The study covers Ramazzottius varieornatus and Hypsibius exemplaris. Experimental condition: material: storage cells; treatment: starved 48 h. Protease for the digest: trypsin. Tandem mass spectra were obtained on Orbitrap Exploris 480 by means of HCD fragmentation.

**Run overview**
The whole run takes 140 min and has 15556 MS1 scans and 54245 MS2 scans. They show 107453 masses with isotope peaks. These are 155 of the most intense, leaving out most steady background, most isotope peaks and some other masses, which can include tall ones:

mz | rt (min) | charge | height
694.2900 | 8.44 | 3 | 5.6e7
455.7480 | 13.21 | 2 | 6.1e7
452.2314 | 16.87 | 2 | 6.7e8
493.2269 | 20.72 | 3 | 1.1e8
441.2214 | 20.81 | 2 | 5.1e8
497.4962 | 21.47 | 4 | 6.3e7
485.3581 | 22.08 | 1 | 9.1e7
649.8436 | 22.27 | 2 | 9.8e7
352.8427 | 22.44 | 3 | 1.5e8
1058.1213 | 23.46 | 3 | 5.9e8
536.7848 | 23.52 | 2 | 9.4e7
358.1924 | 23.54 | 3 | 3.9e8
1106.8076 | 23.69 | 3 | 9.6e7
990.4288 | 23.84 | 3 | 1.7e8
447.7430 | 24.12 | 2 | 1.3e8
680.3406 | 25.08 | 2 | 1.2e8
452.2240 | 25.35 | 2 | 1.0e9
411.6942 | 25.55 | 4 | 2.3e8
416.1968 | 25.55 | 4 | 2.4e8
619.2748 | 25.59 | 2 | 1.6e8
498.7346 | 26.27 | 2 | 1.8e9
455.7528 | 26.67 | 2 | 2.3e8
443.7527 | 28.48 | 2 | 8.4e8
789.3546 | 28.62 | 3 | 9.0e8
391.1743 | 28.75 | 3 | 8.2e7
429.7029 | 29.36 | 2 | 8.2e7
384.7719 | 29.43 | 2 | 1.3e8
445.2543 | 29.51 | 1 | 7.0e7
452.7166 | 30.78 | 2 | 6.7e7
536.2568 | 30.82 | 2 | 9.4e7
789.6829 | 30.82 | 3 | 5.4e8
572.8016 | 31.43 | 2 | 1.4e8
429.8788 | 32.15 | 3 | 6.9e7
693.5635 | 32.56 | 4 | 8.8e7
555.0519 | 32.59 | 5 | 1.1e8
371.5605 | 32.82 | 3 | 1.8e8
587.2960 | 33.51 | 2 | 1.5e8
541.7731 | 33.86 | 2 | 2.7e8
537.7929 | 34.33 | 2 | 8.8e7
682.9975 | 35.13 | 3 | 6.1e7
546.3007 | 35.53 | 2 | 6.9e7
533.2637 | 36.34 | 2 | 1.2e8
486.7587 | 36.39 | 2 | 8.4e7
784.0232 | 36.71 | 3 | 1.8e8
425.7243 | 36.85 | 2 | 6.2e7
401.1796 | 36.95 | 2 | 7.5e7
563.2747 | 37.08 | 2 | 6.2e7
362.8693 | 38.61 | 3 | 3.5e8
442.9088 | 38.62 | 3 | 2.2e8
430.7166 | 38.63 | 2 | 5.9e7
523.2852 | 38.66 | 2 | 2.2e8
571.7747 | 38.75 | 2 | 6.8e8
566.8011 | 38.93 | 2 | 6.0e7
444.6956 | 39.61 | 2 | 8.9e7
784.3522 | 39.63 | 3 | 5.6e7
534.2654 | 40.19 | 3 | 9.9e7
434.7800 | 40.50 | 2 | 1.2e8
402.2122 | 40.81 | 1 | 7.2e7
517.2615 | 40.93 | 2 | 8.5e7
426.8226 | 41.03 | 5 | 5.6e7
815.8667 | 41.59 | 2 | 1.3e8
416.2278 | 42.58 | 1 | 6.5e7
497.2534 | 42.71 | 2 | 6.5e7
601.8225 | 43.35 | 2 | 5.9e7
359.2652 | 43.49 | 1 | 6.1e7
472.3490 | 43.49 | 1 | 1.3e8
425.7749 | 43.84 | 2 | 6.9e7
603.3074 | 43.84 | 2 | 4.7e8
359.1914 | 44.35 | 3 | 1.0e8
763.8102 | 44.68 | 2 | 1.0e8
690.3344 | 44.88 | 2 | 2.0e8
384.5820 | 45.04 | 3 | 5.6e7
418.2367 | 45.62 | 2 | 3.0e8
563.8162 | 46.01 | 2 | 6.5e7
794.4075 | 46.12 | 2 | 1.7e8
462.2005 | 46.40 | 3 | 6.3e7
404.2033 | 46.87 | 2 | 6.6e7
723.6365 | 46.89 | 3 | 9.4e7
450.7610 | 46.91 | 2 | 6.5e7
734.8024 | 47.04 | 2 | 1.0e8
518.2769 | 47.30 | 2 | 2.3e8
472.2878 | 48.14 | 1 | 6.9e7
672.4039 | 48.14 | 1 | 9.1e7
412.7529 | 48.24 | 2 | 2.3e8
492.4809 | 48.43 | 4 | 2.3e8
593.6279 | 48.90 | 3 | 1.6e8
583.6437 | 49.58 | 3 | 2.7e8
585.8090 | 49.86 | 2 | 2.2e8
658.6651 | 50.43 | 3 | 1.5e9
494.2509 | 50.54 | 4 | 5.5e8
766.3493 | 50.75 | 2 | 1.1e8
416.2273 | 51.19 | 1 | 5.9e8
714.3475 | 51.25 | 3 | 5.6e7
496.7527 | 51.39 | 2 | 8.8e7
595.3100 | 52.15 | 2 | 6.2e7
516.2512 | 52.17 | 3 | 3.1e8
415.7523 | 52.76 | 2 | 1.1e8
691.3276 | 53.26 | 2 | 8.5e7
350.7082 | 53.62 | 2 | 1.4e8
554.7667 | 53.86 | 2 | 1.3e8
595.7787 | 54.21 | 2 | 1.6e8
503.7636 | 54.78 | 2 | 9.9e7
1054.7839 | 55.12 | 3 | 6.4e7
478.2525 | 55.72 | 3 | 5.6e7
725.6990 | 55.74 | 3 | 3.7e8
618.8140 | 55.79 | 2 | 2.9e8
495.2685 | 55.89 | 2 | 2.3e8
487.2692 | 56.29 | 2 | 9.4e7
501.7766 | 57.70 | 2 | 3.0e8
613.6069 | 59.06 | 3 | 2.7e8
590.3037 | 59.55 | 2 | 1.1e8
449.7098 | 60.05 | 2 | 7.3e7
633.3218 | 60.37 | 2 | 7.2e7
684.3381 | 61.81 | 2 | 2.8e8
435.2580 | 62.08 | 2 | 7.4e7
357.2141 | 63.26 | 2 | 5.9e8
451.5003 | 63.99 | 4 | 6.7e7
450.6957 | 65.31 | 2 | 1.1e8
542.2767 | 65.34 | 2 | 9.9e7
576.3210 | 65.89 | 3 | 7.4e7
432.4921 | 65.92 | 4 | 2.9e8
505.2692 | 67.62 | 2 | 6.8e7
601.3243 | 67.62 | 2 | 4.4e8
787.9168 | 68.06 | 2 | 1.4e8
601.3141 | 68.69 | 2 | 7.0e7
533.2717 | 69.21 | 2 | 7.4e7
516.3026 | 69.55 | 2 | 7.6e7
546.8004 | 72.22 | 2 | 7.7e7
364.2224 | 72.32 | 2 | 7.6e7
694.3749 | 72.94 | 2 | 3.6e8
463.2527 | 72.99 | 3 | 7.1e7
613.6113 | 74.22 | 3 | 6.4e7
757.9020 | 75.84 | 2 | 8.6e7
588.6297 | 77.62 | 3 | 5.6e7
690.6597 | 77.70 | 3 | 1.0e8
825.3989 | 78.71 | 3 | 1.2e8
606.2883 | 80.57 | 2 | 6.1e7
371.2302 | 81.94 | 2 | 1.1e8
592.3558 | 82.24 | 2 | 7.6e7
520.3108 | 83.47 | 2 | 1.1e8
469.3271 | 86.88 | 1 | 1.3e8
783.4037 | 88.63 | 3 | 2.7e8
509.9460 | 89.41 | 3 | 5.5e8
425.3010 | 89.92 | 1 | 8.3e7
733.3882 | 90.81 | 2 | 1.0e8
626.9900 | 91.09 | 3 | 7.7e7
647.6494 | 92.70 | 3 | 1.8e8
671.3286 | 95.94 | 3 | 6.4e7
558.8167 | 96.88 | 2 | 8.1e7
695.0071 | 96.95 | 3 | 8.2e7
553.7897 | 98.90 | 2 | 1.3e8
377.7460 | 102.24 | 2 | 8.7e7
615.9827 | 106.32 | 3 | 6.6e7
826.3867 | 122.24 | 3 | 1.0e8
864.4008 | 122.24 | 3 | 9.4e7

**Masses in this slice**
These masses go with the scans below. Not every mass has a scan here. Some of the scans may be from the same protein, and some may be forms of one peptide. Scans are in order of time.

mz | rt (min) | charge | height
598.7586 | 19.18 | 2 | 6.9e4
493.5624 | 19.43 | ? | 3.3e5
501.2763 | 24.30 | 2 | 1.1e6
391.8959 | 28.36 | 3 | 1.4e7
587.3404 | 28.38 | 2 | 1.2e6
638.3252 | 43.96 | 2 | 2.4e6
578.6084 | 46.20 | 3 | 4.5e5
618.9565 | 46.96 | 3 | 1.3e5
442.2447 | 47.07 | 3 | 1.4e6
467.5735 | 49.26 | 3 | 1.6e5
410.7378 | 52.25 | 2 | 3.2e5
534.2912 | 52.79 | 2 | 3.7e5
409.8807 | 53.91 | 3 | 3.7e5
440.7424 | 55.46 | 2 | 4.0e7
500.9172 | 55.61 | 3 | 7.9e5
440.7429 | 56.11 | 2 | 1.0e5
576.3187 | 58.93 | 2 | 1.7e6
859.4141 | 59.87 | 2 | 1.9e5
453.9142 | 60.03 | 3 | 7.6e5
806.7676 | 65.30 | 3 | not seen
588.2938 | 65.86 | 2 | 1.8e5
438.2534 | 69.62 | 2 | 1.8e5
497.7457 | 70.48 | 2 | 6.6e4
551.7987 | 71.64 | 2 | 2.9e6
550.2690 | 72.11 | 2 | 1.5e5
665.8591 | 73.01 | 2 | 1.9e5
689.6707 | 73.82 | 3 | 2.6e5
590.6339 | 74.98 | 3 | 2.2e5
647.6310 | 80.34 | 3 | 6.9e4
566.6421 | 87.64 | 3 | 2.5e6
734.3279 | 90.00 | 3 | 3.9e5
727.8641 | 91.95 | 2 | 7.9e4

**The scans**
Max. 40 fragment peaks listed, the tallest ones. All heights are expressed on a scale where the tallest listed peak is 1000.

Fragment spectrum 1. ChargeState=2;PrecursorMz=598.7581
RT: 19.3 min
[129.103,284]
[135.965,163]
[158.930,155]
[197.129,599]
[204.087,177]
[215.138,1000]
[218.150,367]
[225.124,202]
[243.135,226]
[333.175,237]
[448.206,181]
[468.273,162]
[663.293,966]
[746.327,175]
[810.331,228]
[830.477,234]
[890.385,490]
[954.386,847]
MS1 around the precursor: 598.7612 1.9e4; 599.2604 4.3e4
Explained peaks:
218.150: y2
333.175: y3
448.206: y4
663.293: y6
810.331: y7
954.386: y9
243.135: b2
129.103: y1-H2O
890.385: y9-CH4SO
225.124: b2-H2O
215.138: a2
Sequence: ELGSM(ox)SQDDAK
Confidence: very strong, 99%
Alternatives: n/a

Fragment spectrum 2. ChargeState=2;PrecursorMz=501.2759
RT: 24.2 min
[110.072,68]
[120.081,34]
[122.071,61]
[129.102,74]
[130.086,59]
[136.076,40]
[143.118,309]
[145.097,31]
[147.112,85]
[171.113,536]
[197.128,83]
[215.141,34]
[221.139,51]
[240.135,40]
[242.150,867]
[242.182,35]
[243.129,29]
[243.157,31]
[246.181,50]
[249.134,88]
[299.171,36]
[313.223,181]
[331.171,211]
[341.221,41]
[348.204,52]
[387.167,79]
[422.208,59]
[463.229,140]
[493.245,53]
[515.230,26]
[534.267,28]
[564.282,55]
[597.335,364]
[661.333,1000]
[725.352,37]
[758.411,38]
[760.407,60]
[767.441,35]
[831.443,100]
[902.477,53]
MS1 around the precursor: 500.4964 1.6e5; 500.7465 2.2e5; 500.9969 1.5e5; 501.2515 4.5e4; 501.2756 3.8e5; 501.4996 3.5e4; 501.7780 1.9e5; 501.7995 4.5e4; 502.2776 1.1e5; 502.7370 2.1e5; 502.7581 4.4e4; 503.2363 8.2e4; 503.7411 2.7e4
Explained peaks:
147.112: y1
422.208: y3
493.245: y4
564.282: y5
661.333: y6
331.171: y6 2+
760.407: y7
831.443: y8
902.477: y9
171.113: b2
242.150: b3
341.221: b4
129.102: y1-H2O
130.086: y1-NH3
597.335: y6-CH4SO
299.171: y6-CH4SO 2+
767.441: y8-CH4SO
143.118: a2
313.223: a4
197.128: internal-VP
240.135: internal-PAA
387.167: internal-PAAM(ox)
515.230: internal-PAAM(ox)Q
Sequence: VAAVPAAM(ox)QK
Confidence: very strong, 99%
Alternatives: n/a

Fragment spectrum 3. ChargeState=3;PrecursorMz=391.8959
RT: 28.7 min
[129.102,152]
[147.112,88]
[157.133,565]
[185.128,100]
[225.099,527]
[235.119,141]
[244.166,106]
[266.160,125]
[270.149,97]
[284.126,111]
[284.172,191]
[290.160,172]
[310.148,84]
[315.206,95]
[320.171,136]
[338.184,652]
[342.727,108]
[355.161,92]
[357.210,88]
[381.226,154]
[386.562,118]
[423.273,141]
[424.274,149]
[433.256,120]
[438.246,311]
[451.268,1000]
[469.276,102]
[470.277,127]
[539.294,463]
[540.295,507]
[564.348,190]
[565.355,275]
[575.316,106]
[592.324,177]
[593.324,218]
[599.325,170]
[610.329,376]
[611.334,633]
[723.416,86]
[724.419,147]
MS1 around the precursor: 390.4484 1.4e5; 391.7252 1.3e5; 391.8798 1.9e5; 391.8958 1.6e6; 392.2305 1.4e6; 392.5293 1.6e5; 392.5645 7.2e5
Explained peaks:
147.112: y1
284.172: y2
381.226: y3
438.246: y4
539.294: y5
270.149: y5 2+
610.329: y6
723.416: y7
225.099: b2
338.184: b3
451.268: b4
564.348: b5
129.102: y1-H2O
266.160: y2-H2O
592.324: y6-H2O
320.171: b3-H2O
433.256: b4-H2O
423.273: a4
157.133: internal-IA-CO
185.128: internal-IA
235.119: internal-PH
Sequence: HSLIIATGPHK
Confidence: very strong, 99%
Alternatives: n/a

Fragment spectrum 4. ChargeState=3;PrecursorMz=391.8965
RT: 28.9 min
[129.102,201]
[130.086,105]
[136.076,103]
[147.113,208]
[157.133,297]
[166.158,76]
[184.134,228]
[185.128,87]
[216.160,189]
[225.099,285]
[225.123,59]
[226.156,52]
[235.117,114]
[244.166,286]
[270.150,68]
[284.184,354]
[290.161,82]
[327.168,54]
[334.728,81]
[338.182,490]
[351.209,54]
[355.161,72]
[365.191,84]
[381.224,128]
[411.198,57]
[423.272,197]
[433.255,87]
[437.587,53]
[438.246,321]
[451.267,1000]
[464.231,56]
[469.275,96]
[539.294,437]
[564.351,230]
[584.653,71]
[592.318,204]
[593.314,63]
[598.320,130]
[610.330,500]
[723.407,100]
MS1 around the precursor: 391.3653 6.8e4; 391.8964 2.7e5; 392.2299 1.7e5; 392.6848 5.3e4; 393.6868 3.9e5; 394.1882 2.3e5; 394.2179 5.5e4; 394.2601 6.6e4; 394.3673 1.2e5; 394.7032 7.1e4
Same precursor as scan 3 and at about the same time. Recurring here: that scan's b4, b5, y1, y3, y4, y5, y5 2+ and y6.
Explained peaks:
147.113: y1
381.224: y3
438.246: y4
539.294: y5
270.150: y5 2+
610.330: y6
225.099: b2
338.182: b3
451.267: b4
564.351: b5
129.102: y1-H2O
130.086: y1-NH3
592.318: y6-H2O
433.255: b4-H2O
423.272: a4
157.133: internal-IA-CO
185.128: internal-IA
235.117: internal-PH
327.168: internal-ATGP
Sequence: HSLIIATGPHK
Confidence: very strong, 98%
Alternatives: n/a

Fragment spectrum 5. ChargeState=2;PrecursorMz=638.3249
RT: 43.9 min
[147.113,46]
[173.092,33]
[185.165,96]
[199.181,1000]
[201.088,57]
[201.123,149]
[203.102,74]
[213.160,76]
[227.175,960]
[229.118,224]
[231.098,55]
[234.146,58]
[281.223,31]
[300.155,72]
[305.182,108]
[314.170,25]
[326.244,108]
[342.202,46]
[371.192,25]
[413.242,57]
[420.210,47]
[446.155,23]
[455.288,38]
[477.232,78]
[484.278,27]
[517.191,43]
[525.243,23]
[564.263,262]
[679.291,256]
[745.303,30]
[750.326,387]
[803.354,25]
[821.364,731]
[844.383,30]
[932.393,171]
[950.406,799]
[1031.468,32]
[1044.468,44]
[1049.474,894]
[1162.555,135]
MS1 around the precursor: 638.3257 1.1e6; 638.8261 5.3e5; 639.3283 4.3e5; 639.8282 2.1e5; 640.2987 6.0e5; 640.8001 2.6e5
Explained peaks:
147.113: y1
234.146: y2
305.182: y3
420.210: y4
477.232: y5
564.263: y6
679.291: y7
750.326: y8
821.364: y9
950.406: y10
1049.474: y11
525.243: y11 2+
1162.555: y12
227.175: b2
326.244: b3
455.288: b4
803.354: y9-H2O
932.393: y10-H2O
1031.468: y11-H2O
199.181: a2
173.092: internal-EA-CO
185.165: internal-LV-CO
201.088: internal-EA
201.123: internal-VE-CO
213.160: internal-LV
229.118: internal-VE
300.155: internal-VEA
342.202: internal-LVE
371.192: internal-VEAA
413.242: internal-LVEA
Sequence: ILVEAADSGDASK
Confidence: very strong, 99%
Alternatives: n/a

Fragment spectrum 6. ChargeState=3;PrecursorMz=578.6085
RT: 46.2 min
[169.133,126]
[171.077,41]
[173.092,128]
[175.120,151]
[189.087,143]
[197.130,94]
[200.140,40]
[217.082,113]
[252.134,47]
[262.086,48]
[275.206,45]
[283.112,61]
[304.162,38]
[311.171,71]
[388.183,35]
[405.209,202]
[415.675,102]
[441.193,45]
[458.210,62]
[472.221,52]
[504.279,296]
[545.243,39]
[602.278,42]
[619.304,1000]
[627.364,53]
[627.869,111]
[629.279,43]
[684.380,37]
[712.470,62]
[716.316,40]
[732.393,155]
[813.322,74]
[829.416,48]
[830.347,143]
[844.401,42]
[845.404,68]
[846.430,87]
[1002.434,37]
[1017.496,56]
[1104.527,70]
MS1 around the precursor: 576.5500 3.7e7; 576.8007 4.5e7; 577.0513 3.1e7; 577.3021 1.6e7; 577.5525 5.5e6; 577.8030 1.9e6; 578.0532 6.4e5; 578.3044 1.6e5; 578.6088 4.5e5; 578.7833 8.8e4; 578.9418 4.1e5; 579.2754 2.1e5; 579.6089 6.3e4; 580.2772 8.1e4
Explained peaks:
175.120: y1
304.162: y2
405.209: y3
504.279: y4
619.304: y5
732.393: y6
846.430: y7
1017.496: y9
1104.527: y10
173.092: b2
1002.434: b10
388.183: y3-NH3
602.278: y5-NH3
829.416: y7-NH3
252.134: b3-H2O
169.133: internal-PV-CO
197.130: internal-PV
262.086: internal-NM(ox)
311.171: internal-PVN
458.210: internal-PVNM(ox)
545.243: internal-PVNM(ox)S
Sequence: ATPVNM(ox)SGNNIDVTER
Confidence: very strong, 99%
Alternatives: n/a

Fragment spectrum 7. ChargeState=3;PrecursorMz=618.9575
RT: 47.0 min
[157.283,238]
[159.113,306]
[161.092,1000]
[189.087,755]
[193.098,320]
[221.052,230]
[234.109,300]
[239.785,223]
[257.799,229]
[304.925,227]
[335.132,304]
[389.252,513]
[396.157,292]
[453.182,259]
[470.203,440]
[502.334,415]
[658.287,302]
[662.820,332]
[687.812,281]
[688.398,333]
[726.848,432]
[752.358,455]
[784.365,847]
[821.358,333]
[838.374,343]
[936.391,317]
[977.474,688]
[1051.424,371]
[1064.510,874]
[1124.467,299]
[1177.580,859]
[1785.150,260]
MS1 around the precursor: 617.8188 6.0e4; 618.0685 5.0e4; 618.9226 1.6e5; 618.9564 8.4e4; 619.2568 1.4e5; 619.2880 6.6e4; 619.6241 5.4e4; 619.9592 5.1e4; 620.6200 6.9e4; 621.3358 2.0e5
Explained peaks:
389.252: y3
502.334: y4
688.398: y6
977.474: y8
1064.510: y9
1177.580: y10
662.820: y11 2+
726.848: y13 2+
784.365: y14 2+
189.087: b2
752.358: y14-CH4SO 2+
161.092: a2
Sequence: TSVDGAM(ox)LSC(cam)EADINKK
Confidence: very strong, 99%
Alternatives: n/a

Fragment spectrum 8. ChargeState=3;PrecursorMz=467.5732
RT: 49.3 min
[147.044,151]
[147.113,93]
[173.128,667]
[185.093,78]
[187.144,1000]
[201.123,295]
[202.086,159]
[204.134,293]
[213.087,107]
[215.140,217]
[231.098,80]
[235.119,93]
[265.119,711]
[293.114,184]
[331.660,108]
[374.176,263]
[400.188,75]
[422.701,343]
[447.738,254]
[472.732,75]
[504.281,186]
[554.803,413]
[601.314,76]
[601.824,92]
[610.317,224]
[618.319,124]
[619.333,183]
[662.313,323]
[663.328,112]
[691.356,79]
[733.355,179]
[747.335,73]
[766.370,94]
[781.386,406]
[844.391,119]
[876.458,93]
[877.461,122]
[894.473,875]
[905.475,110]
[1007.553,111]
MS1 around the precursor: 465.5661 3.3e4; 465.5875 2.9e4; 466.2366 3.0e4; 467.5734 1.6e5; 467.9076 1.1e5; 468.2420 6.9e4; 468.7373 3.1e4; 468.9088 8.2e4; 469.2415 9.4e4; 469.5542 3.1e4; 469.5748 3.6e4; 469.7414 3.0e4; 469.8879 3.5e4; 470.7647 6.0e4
Explained peaks:
147.113: y1
204.134: y2
618.319: y5
781.386: y6
894.473: y7
447.738: y7 2+
1007.553: y8
504.281: y8 2+
554.803: y9 2+
293.114: b2
876.458: y7-H2O
610.317: y10-H2O 2+
265.119: a2
187.144: internal-TI-CO
213.087: internal-ET-H2O
215.140: internal-TI
231.098: internal-ET
Sequence: YETILYREEGK
Confidence: very strong, 99%
Alternatives: n/a

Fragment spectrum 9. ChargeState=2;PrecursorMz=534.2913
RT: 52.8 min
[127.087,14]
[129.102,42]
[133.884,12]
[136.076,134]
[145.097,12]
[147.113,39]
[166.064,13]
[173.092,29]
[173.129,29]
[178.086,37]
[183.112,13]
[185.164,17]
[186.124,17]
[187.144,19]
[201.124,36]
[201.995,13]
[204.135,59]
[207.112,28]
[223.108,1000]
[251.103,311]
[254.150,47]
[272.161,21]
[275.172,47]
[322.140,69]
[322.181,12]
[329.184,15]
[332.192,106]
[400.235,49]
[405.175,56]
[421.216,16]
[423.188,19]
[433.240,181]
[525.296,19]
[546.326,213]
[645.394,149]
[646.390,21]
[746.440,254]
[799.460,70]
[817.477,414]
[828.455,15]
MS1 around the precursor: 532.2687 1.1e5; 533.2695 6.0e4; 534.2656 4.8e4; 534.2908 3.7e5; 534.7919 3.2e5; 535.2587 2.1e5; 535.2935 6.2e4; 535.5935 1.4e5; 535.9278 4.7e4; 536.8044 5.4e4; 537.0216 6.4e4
Explained peaks:
147.113: y1
204.135: y2
275.172: y3
332.192: y4
433.240: y5
546.326: y6
645.394: y7
746.440: y8
817.477: y9
251.103: b2
322.140: b3
423.188: b4
129.102: y1-H2O
186.124: y2-H2O
799.460: y9-H2O
400.235: y9-H2O 2+
405.175: b4-H2O
223.108: a2
145.097: internal-AT-CO
173.092: internal-AT
173.129: internal-TV-CO
183.112: internal-TV-H2O
201.124: internal-TV
254.150: internal-ATV-H2O
272.161: internal-ATV
136.076: immonium Y
Sequence: SYATVITGAGK
Confidence: very strong, 99%
Alternatives: n/a

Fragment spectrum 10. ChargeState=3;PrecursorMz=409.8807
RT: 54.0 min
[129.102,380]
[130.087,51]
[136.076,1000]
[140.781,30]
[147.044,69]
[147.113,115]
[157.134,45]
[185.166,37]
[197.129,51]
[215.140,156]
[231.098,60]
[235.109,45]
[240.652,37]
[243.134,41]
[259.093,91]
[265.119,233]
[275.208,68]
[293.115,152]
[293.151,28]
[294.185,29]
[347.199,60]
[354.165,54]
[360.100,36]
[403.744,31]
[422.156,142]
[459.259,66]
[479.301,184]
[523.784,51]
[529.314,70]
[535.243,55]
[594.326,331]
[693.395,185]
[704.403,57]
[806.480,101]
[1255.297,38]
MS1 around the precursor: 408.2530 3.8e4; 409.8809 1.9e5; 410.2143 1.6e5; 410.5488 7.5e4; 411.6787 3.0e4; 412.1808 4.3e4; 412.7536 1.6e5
Explained peaks:
147.113: y1
275.208: y2
479.301: y4
594.326: y5
693.395: y6
347.199: y6 2+
806.480: y7
403.744: y7 2+
293.115: b2
422.156: b3
535.243: b4
129.102: y1-H2O
130.087: y1-NH3
459.259: y8-H2O 2+
523.784: y9-H2O 2+
265.119: a2
215.140: internal-EL-CO
231.098: internal-EE-CO
243.134: internal-EL
259.093: internal-EE
136.076: immonium Y
Sequence: YEELVDGFKK
Confidence: very strong, 99%
Alternatives: n/a

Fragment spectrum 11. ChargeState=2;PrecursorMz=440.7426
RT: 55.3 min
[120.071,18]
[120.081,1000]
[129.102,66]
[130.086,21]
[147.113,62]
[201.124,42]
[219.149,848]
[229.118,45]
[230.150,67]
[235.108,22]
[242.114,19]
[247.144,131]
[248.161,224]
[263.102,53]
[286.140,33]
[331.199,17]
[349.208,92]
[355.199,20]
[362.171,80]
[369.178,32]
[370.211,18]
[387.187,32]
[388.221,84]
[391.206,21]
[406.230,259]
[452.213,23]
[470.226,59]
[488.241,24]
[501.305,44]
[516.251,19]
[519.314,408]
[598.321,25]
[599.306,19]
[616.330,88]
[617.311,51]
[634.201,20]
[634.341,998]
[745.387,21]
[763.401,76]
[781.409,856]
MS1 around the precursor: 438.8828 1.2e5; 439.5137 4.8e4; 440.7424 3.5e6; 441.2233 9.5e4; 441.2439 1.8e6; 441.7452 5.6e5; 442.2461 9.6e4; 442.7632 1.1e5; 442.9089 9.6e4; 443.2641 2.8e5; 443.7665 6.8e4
Explained peaks:
147.113: y1
248.161: y2
349.208: y3
406.230: y4
519.314: y5
634.341: y6
781.409: y7
391.206: y7 2+
247.144: b2
362.171: b3
129.102: y1-H2O
130.086: y1-NH3
230.150: y2-H2O
331.199: y3-H2O
388.221: y4-H2O
501.305: y5-H2O
616.330: y6-H2O
617.311: y6-NH3
763.401: y7-H2O
219.149: a2
201.124: internal-DL-CO
229.118: internal-DL
235.108: internal-FD-CO
263.102: internal-FD
286.140: internal-DLG
387.187: internal-DLGT
120.081: immonium F
Sequence: VFDLGTTK
Confidence: very strong, 99%
Alternatives: n/a

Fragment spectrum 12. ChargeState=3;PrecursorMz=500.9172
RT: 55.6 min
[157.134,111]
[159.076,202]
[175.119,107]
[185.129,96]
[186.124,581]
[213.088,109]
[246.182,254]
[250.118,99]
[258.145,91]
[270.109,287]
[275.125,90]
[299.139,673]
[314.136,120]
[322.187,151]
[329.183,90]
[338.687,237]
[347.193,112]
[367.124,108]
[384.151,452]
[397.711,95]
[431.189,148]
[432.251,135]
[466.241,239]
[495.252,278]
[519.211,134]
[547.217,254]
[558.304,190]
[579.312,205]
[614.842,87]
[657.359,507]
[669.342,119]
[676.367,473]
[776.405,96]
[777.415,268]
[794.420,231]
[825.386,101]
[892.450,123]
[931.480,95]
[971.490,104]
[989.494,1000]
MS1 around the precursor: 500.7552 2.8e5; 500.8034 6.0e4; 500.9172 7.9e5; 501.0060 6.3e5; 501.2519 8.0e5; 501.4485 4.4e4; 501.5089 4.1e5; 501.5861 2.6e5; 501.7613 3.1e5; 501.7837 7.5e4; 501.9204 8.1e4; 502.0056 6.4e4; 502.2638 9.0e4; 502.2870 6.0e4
Explained peaks:
246.182: y2
579.312: y5
676.367: y6
338.687: y6 2+
777.415: y7
892.450: y8
989.494: y9
495.252: y9 2+
669.342: y12 2+
825.386: b7
971.490: y9-H2O
299.139: a2
186.124: internal-GK
213.088: internal-PD
314.136: internal-PDT
Sequence: YYGKPDTPFGEVK
Confidence: very strong, 99%
Alternatives: n/a

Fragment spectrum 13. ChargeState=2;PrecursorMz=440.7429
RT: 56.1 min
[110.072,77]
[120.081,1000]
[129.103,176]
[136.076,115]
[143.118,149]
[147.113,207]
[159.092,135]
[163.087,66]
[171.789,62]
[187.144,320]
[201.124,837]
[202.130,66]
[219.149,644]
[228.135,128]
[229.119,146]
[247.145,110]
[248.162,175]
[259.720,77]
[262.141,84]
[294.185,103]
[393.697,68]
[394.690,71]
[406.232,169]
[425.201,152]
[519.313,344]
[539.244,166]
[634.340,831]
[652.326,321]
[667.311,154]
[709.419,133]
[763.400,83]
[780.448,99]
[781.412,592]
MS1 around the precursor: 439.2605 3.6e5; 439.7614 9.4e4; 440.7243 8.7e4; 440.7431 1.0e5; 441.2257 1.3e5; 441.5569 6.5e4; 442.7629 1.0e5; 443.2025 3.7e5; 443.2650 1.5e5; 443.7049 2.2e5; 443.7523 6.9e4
The same precursor as scan 11. Recurring here: scan 11's b2, y1, y2, y4, y5, y6 and y7.
Explained peaks:
147.113: y1
248.162: y2
406.232: y4
519.313: y5
634.340: y6
781.412: y7
247.145: b2
129.103: y1-H2O
763.400: y7-H2O
219.149: a2
201.124: internal-DL-CO
229.119: internal-DL
120.081: immonium F
202.130: internal-DL-CO 13C
Sequence: VFDLGTTK
Confidence: very strong, 99%
Alternatives: n/a

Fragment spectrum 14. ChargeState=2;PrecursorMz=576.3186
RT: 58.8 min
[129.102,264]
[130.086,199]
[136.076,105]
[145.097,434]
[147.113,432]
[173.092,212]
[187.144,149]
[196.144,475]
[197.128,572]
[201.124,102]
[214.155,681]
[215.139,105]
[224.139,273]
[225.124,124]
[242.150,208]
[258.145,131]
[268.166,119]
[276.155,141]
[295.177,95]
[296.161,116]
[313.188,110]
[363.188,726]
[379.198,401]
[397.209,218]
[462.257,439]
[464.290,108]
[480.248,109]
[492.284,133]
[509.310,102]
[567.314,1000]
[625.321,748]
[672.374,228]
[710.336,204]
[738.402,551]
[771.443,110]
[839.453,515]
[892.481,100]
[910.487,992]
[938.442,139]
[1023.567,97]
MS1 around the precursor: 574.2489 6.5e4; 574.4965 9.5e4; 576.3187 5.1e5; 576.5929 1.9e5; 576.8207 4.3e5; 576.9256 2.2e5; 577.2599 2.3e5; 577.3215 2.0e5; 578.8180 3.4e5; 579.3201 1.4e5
Explained peaks:
147.113: y1
276.155: y2
363.188: y3
462.257: y4
625.321: y5
738.402: y6
839.453: y7
910.487: y8
1023.567: y9
242.150: b2
313.188: b3
129.102: y1-H2O
130.086: y1-NH3
258.145: y2-H2O
892.481: y8-H2O
224.139: b2-H2O
225.124: b2-NH3
295.177: b3-H2O
296.161: b3-NH3
397.209: b4-NH3
509.310: b5-H2O
672.374: b6-H2O
771.443: b7-H2O
214.155: a2
567.314: precursor-H2O 2+
145.097: internal-AT-CO
173.092: internal-AT
187.144: internal-TL-CO
197.128: internal-TL-H2O
215.139: internal-TL
136.076: immonium Y
Sequence: QLATLYVSEK
Confidence: very strong, 99%
Alternatives: n/a

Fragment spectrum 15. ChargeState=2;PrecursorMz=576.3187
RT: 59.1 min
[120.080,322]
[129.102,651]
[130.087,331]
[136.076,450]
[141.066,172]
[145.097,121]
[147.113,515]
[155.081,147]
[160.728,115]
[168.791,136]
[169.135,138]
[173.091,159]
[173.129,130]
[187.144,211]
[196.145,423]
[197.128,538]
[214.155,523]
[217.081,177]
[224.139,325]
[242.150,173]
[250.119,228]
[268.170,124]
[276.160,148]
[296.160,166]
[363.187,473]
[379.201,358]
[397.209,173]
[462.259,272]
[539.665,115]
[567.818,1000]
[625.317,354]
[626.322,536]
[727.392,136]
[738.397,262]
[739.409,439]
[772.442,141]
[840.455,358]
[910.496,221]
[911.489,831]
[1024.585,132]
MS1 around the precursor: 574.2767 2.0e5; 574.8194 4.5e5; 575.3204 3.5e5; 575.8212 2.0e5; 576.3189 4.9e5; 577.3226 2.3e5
Same precursor as scan 14 and at about the same time. The peaks in common include scan 14's b2, y1, y2, y3, y4, y5, y6 and y8.
Explained peaks:
147.113: y1
276.160: y2
363.187: y3
462.259: y4
625.317: y5
738.397: y6
910.496: y8
242.150: b2
129.102: y1-H2O
130.087: y1-NH3
224.139: b2-H2O
296.160: b3-NH3
397.209: b4-NH3
214.155: a2
136.076: immonium Y
Sequence: QLATLYVSEK
Confidence: very strong, 99%
Alternatives: n/a

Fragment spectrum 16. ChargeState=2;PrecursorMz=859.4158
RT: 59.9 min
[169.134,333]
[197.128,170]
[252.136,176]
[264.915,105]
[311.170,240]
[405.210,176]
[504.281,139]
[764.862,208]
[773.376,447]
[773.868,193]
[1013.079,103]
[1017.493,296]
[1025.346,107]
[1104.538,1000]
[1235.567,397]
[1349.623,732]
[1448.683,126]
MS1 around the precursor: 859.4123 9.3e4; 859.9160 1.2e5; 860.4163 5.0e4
Against scan 6, the neutral mass is about 15.99 Da lighter. The peaks in common include that scan's y3, y4, y9 and y10.
Explained peaks:
405.210: y3
504.281: y4
1017.493: y9
1104.538: y10
1235.567: y11
1349.623: y12
1448.683: y13
773.376: y14 2+
764.862: y14-NH3 2+
252.136: b3-H2O
169.134: internal-PV-CO
197.128: internal-PV
Sequence: ATPVNMSGNNIDVTER
Confidence: very strong, 99%
Alternatives: n/a

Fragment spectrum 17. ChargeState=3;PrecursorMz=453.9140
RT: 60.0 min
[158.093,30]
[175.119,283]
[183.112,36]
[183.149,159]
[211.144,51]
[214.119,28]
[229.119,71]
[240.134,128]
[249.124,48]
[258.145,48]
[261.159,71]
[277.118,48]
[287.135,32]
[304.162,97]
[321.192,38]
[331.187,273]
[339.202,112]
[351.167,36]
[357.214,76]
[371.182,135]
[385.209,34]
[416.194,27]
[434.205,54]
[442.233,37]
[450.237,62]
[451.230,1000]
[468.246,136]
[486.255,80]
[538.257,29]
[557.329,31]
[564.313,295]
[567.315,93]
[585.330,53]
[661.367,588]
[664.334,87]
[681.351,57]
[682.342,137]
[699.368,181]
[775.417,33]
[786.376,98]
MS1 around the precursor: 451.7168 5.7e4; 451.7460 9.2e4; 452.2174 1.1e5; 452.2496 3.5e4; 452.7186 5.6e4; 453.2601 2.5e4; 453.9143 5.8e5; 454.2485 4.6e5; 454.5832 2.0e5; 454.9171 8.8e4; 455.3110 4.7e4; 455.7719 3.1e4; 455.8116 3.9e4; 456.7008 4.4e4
Explained peaks:
175.119: y1
304.162: y2
451.230: y3
564.313: y4
661.367: y5
331.187: y5 2+
775.417: y6
258.145: b2
357.214: b3
486.255: b4
585.330: b5
699.368: b6
158.093: y1-NH3
287.135: y2-NH3
434.205: y3-NH3
240.134: b2-H2O
339.202: b3-H2O
468.246: b4-H2O
567.315: b5-H2O
681.351: b6-H2O
682.342: b6-NH3
557.329: a5
183.149: internal-PL-CO
211.144: internal-PL
214.119: internal-VN
229.119: internal-VE
249.124: internal-FE-CO
261.159: internal-LF
277.118: internal-FE
442.233: internal-VEVN
Sequence: EKVEVNPLFER
Confidence: very strong, 99%
Alternatives: n/a

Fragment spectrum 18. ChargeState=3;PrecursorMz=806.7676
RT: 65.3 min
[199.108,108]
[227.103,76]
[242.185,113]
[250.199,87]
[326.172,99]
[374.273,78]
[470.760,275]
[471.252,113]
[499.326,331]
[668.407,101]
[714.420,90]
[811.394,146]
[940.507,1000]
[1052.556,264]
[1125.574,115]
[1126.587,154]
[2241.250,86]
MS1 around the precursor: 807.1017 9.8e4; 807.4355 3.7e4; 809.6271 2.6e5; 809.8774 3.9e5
Explained peaks:
499.326: y5
714.420: y7
940.507: y9
470.760: y9 2+
1125.574: y11
242.185: b2
668.407: b6
1052.556: b10
199.108: internal-TP
227.103: internal-PE
326.172: internal-PID
1126.587: y11 13C
Sequence: LKPIDTPATDLQGQPESQPALAK
Confidence: strong, 90%
Alternatives: n/a

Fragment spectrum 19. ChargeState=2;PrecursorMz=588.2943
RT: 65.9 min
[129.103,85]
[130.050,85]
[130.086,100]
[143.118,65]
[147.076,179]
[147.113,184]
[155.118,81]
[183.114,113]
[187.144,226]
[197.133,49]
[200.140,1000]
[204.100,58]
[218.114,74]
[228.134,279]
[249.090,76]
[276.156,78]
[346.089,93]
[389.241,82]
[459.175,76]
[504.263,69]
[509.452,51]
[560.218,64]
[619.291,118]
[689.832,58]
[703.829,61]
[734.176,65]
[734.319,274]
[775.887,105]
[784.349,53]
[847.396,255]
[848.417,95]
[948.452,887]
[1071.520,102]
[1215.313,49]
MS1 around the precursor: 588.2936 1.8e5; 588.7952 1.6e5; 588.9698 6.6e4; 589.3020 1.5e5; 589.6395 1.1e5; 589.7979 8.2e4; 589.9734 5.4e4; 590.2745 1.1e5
Explained peaks:
147.113: y1
276.156: y2
389.241: y3
504.263: y4
619.291: y5
734.319: y6
847.396: y7
948.452: y8
228.134: b2
129.103: y1-H2O
130.086: y1-NH3
200.140: a2
346.089: internal-DDD
459.175: internal-LDDD
Sequence: NLTLDDDLEK
Confidence: very strong, 99%
Alternatives: n/a

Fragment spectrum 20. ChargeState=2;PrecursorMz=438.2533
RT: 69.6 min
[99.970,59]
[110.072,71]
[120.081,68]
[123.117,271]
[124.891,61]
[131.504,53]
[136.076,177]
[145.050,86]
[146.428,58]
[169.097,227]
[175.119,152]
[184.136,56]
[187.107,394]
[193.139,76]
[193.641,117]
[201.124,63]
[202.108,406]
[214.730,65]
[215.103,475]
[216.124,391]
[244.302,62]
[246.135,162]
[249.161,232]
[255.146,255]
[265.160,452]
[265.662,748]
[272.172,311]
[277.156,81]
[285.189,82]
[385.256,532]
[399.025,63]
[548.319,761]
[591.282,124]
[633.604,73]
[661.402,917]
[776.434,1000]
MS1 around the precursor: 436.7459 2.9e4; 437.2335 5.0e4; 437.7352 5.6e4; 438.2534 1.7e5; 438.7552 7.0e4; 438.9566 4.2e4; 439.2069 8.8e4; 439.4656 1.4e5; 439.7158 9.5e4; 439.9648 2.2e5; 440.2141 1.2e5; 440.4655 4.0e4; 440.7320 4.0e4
Explained peaks:
175.119: y1
272.172: y2
385.256: y3
548.319: y4
661.402: y5
776.434: y6
215.103: b2
255.146: y2-NH3
187.107: a2
249.161: internal-LY-CO
277.156: internal-LY
136.076: immonium Y
Sequence: VDLYIPR
Confidence: very strong, 99%
Alternatives: n/a

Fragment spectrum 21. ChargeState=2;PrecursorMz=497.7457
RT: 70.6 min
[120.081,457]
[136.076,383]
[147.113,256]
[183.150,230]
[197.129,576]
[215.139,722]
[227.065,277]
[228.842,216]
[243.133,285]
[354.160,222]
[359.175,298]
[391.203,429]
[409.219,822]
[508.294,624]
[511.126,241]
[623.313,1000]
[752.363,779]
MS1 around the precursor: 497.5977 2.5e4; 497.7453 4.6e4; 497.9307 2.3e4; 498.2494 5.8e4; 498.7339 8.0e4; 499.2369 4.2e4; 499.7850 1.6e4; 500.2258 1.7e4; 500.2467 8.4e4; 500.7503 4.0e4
Explained peaks:
409.219: y3
623.313: y5
752.363: y6
243.133: b2
215.139: a2
120.081: immonium F
Sequence: ELEDVFSR
Confidence: strong, 85%
Alternatives: anything else (very weak, 15%)

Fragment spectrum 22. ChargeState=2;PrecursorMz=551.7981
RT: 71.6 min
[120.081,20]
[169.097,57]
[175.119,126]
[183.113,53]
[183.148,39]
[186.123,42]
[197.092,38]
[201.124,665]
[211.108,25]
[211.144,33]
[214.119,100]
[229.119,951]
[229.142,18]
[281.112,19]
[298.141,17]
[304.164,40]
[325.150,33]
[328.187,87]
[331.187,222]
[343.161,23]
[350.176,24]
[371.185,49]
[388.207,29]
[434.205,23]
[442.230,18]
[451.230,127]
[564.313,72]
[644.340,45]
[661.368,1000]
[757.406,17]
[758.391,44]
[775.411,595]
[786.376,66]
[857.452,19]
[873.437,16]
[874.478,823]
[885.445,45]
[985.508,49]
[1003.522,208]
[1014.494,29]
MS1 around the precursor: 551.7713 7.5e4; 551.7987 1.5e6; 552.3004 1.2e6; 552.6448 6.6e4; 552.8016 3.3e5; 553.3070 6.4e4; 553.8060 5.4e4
Relative to scan 17, the neutral mass is about 257.14 Da lighter. Recurring here: scan 17's y1, y2, y3, y4, y5, y5 2+ and y6. Moved by the same mass: that scan's b4 to 229.119 (b2 here), b5 to 328.187 (b3 here), b6 to 442.230 (b4 here).
Explained peaks:
175.119: y1
304.164: y2
451.230: y3
564.313: y4
661.368: y5
331.187: y5 2+
775.411: y6
388.207: y6 2+
874.478: y7
1003.522: y8
229.119: b2
328.187: b3
442.230: b4
434.205: y3-NH3
644.340: y5-NH3
757.406: y6-H2O
857.452: y7-NH3
985.508: y8-H2O
211.108: b2-H2O
201.124: a2
183.148: internal-PL-CO
186.123: internal-VN-CO
211.144: internal-PL
214.119: internal-VN
325.150: internal-EVN-H2O
343.161: internal-EVN
120.081: immonium F
Sequence: VEVNPLFER
Confidence: very strong, 99%
Alternatives: n/a

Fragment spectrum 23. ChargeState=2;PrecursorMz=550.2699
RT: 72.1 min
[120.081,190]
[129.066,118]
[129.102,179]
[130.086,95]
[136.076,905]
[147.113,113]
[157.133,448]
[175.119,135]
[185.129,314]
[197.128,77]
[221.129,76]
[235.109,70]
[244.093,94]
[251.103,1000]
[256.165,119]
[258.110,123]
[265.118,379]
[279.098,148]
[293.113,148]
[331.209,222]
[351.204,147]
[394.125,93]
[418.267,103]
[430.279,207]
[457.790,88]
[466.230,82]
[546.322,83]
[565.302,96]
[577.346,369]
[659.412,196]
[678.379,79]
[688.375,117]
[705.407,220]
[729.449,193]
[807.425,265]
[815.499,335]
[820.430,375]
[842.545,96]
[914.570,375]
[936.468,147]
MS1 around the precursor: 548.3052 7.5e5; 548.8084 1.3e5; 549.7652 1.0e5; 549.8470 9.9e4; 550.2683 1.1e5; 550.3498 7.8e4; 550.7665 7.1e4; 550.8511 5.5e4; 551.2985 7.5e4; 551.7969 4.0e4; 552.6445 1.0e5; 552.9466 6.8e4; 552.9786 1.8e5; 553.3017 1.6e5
Compared with scan 10, this peptide measures about 128.10 Da lighter. Shared peaks include scan 10's b2 and y1. Moved by the same mass: that scan's y4 to 351.204 (y3 here), y5 to 466.230 (y4 here), y6 to 565.302 (y5 here), y7 to 678.379 (y6 here).
Explained peaks:
147.113: y1
351.204: y3
466.230: y4
565.302: y5
678.379: y6
807.425: y7
936.468: y8
293.113: b2
129.102: y1-H2O
130.086: y1-NH3
265.118: a2
120.081: immonium F
136.076: immonium Y
Sequence: YEELVDGFK
Confidence: very strong, 99%
Alternatives: n/a

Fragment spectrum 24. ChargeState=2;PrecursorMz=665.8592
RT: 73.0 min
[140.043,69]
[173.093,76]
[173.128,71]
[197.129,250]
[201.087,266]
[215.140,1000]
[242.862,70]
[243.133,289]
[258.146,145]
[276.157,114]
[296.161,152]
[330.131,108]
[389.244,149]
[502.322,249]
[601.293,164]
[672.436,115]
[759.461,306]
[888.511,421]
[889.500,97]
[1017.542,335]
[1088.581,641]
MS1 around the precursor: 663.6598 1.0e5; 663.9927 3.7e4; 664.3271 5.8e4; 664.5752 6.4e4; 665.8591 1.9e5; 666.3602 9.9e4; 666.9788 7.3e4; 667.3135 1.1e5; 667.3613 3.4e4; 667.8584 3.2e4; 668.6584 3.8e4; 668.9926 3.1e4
Explained peaks:
276.157: y2
389.244: y3
502.322: y4
672.436: y6
759.461: y7
888.511: y8
1017.542: y9
1088.581: y10
243.133: b2
258.146: y2-H2O
296.161: b3-H2O
215.140: a2
173.093: internal-AE-CO
201.087: internal-AE
330.131: internal-AEE
Sequence: EIAEESAVLLEK
Confidence: very strong, 99%
Alternatives: n/a

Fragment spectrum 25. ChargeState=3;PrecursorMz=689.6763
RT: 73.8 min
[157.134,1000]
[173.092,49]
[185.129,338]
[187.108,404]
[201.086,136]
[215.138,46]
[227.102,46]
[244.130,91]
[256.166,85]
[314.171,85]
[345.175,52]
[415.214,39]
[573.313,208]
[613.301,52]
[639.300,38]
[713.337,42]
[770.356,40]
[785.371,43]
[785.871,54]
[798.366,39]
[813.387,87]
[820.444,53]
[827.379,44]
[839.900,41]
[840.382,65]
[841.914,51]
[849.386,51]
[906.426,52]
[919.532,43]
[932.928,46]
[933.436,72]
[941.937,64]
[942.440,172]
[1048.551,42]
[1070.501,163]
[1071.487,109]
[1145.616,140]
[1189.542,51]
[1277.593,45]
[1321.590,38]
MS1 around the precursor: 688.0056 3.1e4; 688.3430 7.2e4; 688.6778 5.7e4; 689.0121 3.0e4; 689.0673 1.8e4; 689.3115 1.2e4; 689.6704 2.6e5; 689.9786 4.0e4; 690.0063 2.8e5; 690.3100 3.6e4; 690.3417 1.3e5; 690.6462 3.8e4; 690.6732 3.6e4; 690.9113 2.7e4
Explained peaks:
187.108: y2
244.130: y3
345.175: y4
1070.501: y10
1321.590: y12
785.371: y14 2+
841.914: y15 2+
906.426: y16 2+
941.937: y17 2+
185.129: b2
256.166: b3
1189.542: y11-H2O
932.928: y17-H2O 2+
933.436: y17-NH3 2+
157.134: a2
173.092: internal-AE-CO
201.086: internal-AE
215.138: internal-LT
314.171: internal-IAE
785.871: y14 2+ 13C
Sequence: AIAELTFNHPTEHFNTGPA
Confidence: strong, 90%
Alternatives: n/a

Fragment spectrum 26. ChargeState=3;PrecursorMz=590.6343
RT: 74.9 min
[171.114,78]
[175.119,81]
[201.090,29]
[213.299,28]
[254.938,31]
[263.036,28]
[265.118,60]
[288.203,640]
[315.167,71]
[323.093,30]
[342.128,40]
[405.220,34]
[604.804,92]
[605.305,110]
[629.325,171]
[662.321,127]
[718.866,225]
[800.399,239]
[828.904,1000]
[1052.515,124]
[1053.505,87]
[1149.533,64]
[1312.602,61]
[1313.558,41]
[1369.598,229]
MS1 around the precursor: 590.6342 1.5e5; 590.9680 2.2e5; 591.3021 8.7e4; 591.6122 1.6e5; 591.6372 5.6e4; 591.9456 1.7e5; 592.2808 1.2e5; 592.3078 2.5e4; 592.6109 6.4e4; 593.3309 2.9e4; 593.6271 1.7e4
Explained peaks:
175.119: y1
288.203: y2
629.325: y5
315.167: y5 2+
1052.515: y8
604.804: y9 2+
662.321: y10 2+
718.866: y11 2+
800.399: y12 2+
828.904: y13 2+
171.114: b2
342.128: internal-PED
605.305: y9 2+ 13C
Sequence: IGYIDRPYYPEDLR
Confidence: very strong, 99%
Alternatives: n/a

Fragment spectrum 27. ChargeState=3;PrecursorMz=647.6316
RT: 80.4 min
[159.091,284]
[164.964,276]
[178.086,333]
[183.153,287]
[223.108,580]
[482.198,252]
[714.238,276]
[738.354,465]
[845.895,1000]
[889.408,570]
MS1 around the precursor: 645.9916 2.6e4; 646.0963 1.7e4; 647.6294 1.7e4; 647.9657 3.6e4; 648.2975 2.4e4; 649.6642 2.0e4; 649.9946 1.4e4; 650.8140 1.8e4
Explained peaks:
738.354: y5
845.895: y15 2+
889.408: y16 2+
223.108: a2
Sequence: YSGTGSAFAFVDYEDRR
Confidence: weak, 60%
Alternatives: anything else (weak, 40%)

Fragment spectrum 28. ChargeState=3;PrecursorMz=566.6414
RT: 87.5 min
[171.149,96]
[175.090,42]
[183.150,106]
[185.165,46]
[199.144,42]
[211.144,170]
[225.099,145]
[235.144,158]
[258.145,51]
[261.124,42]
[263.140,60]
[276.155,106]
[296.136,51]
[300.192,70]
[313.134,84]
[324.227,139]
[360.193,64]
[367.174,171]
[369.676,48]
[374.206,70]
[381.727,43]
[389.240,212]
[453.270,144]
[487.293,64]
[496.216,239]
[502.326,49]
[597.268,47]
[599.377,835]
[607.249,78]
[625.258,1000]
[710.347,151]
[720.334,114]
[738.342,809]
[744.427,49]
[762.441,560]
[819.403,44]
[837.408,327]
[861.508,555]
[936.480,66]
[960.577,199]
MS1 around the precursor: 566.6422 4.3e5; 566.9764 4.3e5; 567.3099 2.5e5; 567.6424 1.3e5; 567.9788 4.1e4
Explained peaks:
276.155: y2
389.240: y3
502.326: y4
599.377: y5
300.192: y5 2+
762.441: y6
381.727: y6 2+
861.508: y7
960.577: y8
225.099: b2
296.136: b3
367.174: b4
496.216: b5
625.258: b6
313.134: b6 2+
738.342: b7
369.676: b7 2+
837.408: b8
936.480: b9
258.145: y2-H2O
744.427: y6-H2O
607.249: b6-H2O
720.334: b7-H2O
819.403: b8-H2O
597.268: a6
710.347: a7
171.149: internal-VV-CO
183.150: internal-PL-CO
199.144: internal-VV
211.144: internal-PL
235.144: internal-VY-CO
261.124: internal-YP
263.140: internal-VY
324.227: internal-PLL
360.193: internal-VYP
374.206: internal-YPL
453.270: internal-PLLE
487.293: internal-YPLL
Sequence: HSAAEELVVYPLLEK
Confidence: very strong, 99%
Alternatives: n/a

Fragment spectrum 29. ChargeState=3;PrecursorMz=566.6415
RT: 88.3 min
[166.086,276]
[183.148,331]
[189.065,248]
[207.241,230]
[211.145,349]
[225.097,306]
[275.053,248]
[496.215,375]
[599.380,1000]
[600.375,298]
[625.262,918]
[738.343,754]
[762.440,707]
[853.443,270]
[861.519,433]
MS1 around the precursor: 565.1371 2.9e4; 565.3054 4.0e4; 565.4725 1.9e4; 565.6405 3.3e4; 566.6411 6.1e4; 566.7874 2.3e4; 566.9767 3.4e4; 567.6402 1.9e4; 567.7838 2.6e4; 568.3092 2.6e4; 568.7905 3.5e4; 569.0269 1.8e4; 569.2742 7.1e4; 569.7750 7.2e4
Same precursor as scan 28. The peaks in common include scan 28's b2, b5, b6, b7, y5, y6 and y7.
Explained peaks:
599.380: y5
762.440: y6
861.519: y7
225.097: b2
496.215: b5
625.262: b6
738.343: b7
183.148: internal-PL-CO
211.145: internal-PL
Sequence: HSAAEELVVYPLLEK
Confidence: very strong, 99%
Alternatives: n/a

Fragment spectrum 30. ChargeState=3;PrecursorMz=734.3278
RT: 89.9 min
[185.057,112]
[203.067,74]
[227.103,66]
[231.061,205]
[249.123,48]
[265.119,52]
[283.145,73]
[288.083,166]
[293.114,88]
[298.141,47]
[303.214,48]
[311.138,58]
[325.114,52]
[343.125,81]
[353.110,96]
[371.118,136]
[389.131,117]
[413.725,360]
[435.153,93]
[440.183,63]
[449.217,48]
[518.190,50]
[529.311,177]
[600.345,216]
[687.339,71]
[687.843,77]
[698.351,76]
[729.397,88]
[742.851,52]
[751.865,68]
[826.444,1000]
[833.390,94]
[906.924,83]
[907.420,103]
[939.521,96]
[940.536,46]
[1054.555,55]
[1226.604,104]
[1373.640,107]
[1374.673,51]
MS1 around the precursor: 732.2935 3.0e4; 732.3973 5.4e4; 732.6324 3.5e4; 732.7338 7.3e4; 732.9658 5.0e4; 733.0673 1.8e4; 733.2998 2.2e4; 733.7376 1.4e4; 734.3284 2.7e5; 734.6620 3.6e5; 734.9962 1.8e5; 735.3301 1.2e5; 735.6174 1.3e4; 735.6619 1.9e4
Explained peaks:
303.214: y2
529.311: y4
600.345: y5
729.397: y6
826.444: y7
413.725: y7 2+
939.521: y8
1054.555: y9
1226.604: y11
687.339: y12 2+
751.865: y13 2+
833.390: y14 2+
906.924: y15 2+
231.061: b2
288.083: b3
389.131: b4
742.851: y13-H2O 2+
371.118: b4-H2O
518.190: b5-H2O
203.067: a2
227.103: internal-PE
249.123: internal-TF
265.119: internal-YE-CO
283.145: internal-FY-CO
293.114: internal-YE
298.141: internal-PEA
311.138: internal-FY
435.153: internal-FGDD
440.183: internal-FYE
687.843: y12 2+ 13C
907.420: y15 2+ 13C
Sequence: DDGTFYEFGDDIPEAPERK
Confidence: very strong, 99%
Alternatives: n/a

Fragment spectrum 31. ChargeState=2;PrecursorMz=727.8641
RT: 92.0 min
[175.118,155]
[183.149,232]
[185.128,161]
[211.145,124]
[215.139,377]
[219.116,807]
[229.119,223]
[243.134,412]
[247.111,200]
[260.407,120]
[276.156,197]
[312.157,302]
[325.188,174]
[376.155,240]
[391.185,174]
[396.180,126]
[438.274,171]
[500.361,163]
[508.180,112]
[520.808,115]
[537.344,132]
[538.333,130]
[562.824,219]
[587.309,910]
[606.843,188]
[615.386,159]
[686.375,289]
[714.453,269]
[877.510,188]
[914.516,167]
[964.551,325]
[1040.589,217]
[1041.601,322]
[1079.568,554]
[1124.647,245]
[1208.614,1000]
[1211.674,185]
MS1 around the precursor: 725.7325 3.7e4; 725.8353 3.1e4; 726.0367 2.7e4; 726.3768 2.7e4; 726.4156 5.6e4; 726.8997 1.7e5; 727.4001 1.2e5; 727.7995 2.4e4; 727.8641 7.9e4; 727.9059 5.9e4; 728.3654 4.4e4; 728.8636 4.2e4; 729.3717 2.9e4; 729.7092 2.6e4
Explained peaks:
175.118: y1
500.361: y4
615.386: y5
714.453: y6
877.510: y7
964.551: y8
1079.568: y9
1208.614: y10
247.111: b2
376.155: b3
312.157: b3-CH4SO
219.116: a2
229.119: internal-VE
Sequence: M(ox)VEDSYVDILVR
Confidence: very strong, 99%
Alternatives: n/a

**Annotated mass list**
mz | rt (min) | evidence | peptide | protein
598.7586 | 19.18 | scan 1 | ELGSM(ox)SQDDAK | ACB domain-containing protein (A0A1D1UQX6)
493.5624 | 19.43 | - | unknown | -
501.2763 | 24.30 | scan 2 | VAAVPAAM(ox)QK | 60S ribosomal protein L7a (A0A1D1VT25)
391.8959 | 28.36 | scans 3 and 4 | HSLIIATGPHK | DOMON domain-containing protein (A0A1D1VLS2)
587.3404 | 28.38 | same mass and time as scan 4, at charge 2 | HSLIIATGPHK | DOMON domain-containing protein (A0A1D1VLS2)
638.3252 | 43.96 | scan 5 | ILVEAADSGDASK | Asparagine--tRNA ligase, cytoplasmic (A0A1D1W1X4)
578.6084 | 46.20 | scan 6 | ATPVNM(ox)SGNNIDVTER | Hemerythrin-like domain-containing protein (A0A1D1W3T9)
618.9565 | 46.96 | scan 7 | TSVDGAM(ox)LSC(cam)EADINKK | DOMON domain-containing protein (A0A1D1VLS2)
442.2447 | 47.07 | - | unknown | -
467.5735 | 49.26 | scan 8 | YETILYREEGK | ACB domain-containing protein (A0A1D1UQX6)
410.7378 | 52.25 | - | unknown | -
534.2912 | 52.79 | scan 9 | SYATVITGAGK | ACB domain-containing protein (A0A1D1UQX6)
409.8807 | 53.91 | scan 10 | YEELVDGFKK | Asparagine--tRNA ligase, cytoplasmic (A0A1D1W1X4)
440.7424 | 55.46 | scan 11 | VFDLGTTK | DOMON domain-containing protein (A0A1D1VLS2)
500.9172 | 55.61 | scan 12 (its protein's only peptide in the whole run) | YYGKPDTPFGEVK | ATP synthase subunit f, mitochondrial (A0A1D1W0B2) (rests on one peptide)
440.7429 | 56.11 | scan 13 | VFDLGTTK | DOMON domain-containing protein (A0A1D1VLS2)
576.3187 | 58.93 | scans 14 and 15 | QLATLYVSEK | Asparagine--tRNA ligase, cytoplasmic (A0A1D1W1X4)
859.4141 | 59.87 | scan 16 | ATPVNMSGNNIDVTER | Hemerythrin-like domain-containing protein (A0A1D1W3T9)
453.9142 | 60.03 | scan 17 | EKVEVNPLFER | 60S ribosomal protein L7a (A0A1D1VT25)
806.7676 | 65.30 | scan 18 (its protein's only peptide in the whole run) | LKPIDTPATDLQGQPESQPALAK | Ergosterol biosynthetic protein 28 (A0A1D1VEY4) (rests on one peptide)
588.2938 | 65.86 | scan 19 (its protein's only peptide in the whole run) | NLTLDDDLEK | Eukaryotic translation initiation factor 5 (A0A1D1VCF5) (rests on one peptide)
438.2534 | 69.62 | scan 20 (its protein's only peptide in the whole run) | VDLYIPR | Small ribosomal subunit protein eS21 (A0A1W0WHD7) (rests on one peptide)
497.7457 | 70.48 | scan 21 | ELEDVFSR | RRM domain-containing protein (A0A1D1UR94)
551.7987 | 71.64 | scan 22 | VEVNPLFER | 60S ribosomal protein L7a (A0A1D1VT25)
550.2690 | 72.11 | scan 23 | YEELVDGFK | Asparagine--tRNA ligase, cytoplasmic (A0A1D1W1X4)
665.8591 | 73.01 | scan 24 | EIAEESAVLLEK | ACB domain-containing protein (A0A1D1UQX6)
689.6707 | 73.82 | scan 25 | AIAELTFNHPTEHFNTGPA | DOMON domain-containing protein (A0A1D1VLS2)
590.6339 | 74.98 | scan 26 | IGYIDRPYYPEDLR | Methyltransferase type 11 domain-containing protein (A0A1D1UZV6)
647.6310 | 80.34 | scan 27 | YSGTGSAFAFVDYEDRR (uncertain) | RRM domain-containing protein (A0A1D1UR94), if the peptide is right
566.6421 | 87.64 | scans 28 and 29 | HSAAEELVVYPLLEK | Hemerythrin-like domain-containing protein (A0A1D1W3T9)
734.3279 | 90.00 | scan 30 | DDGTFYEFGDDIPEAPERK | Asparagine--tRNA ligase, cytoplasmic (A0A1D1W1X4)
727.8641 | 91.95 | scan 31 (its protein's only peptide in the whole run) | M(ox)VEDSYVDILVR | Proteasome activator complex subunit 4 (A0A1D1VRN1) (rests on one peptide)

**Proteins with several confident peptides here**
- Scans 1, 8, 9 and 24: 4 peptides of ACB domain-containing protein (RvY_02554, A0A1D1UQX6). These scans cover residues 105-115, 150-160, 195-205 and 228-239 of its 404 residues.
- Scans 2, 17 and 22: 3 peptides of 60S ribosomal protein L7a (RvY_14449-1, A0A1D1VT25). These scans cover residues 15-24 and 29-39 of its 271 residues.
- Scans 3, 4, 7, 11, 13 and 25: 4 peptides of DOMON domain-containing protein (RvY_13107-1, A0A1D1VLS2). These scans cover residues 106-124, 136-152 and 159-177 of its 198 residues.
- Scans 5, 10, 14, 15, 23 and 30: 5 peptides of Asparagine--tRNA ligase, cytoplasmic (RvY_17380-1, A0A1D1W1X4). These scans cover residues 8-17, 50-62, 418-436 and 492-501 of its 558 residues.
- Scans 6, 16, 28 and 29: 2 peptides of Hemerythrin-like domain-containing protein (RvY_17894-1, A0A1D1W3T9). These scans cover residues 42-57 and 95-109 of its 247 residues.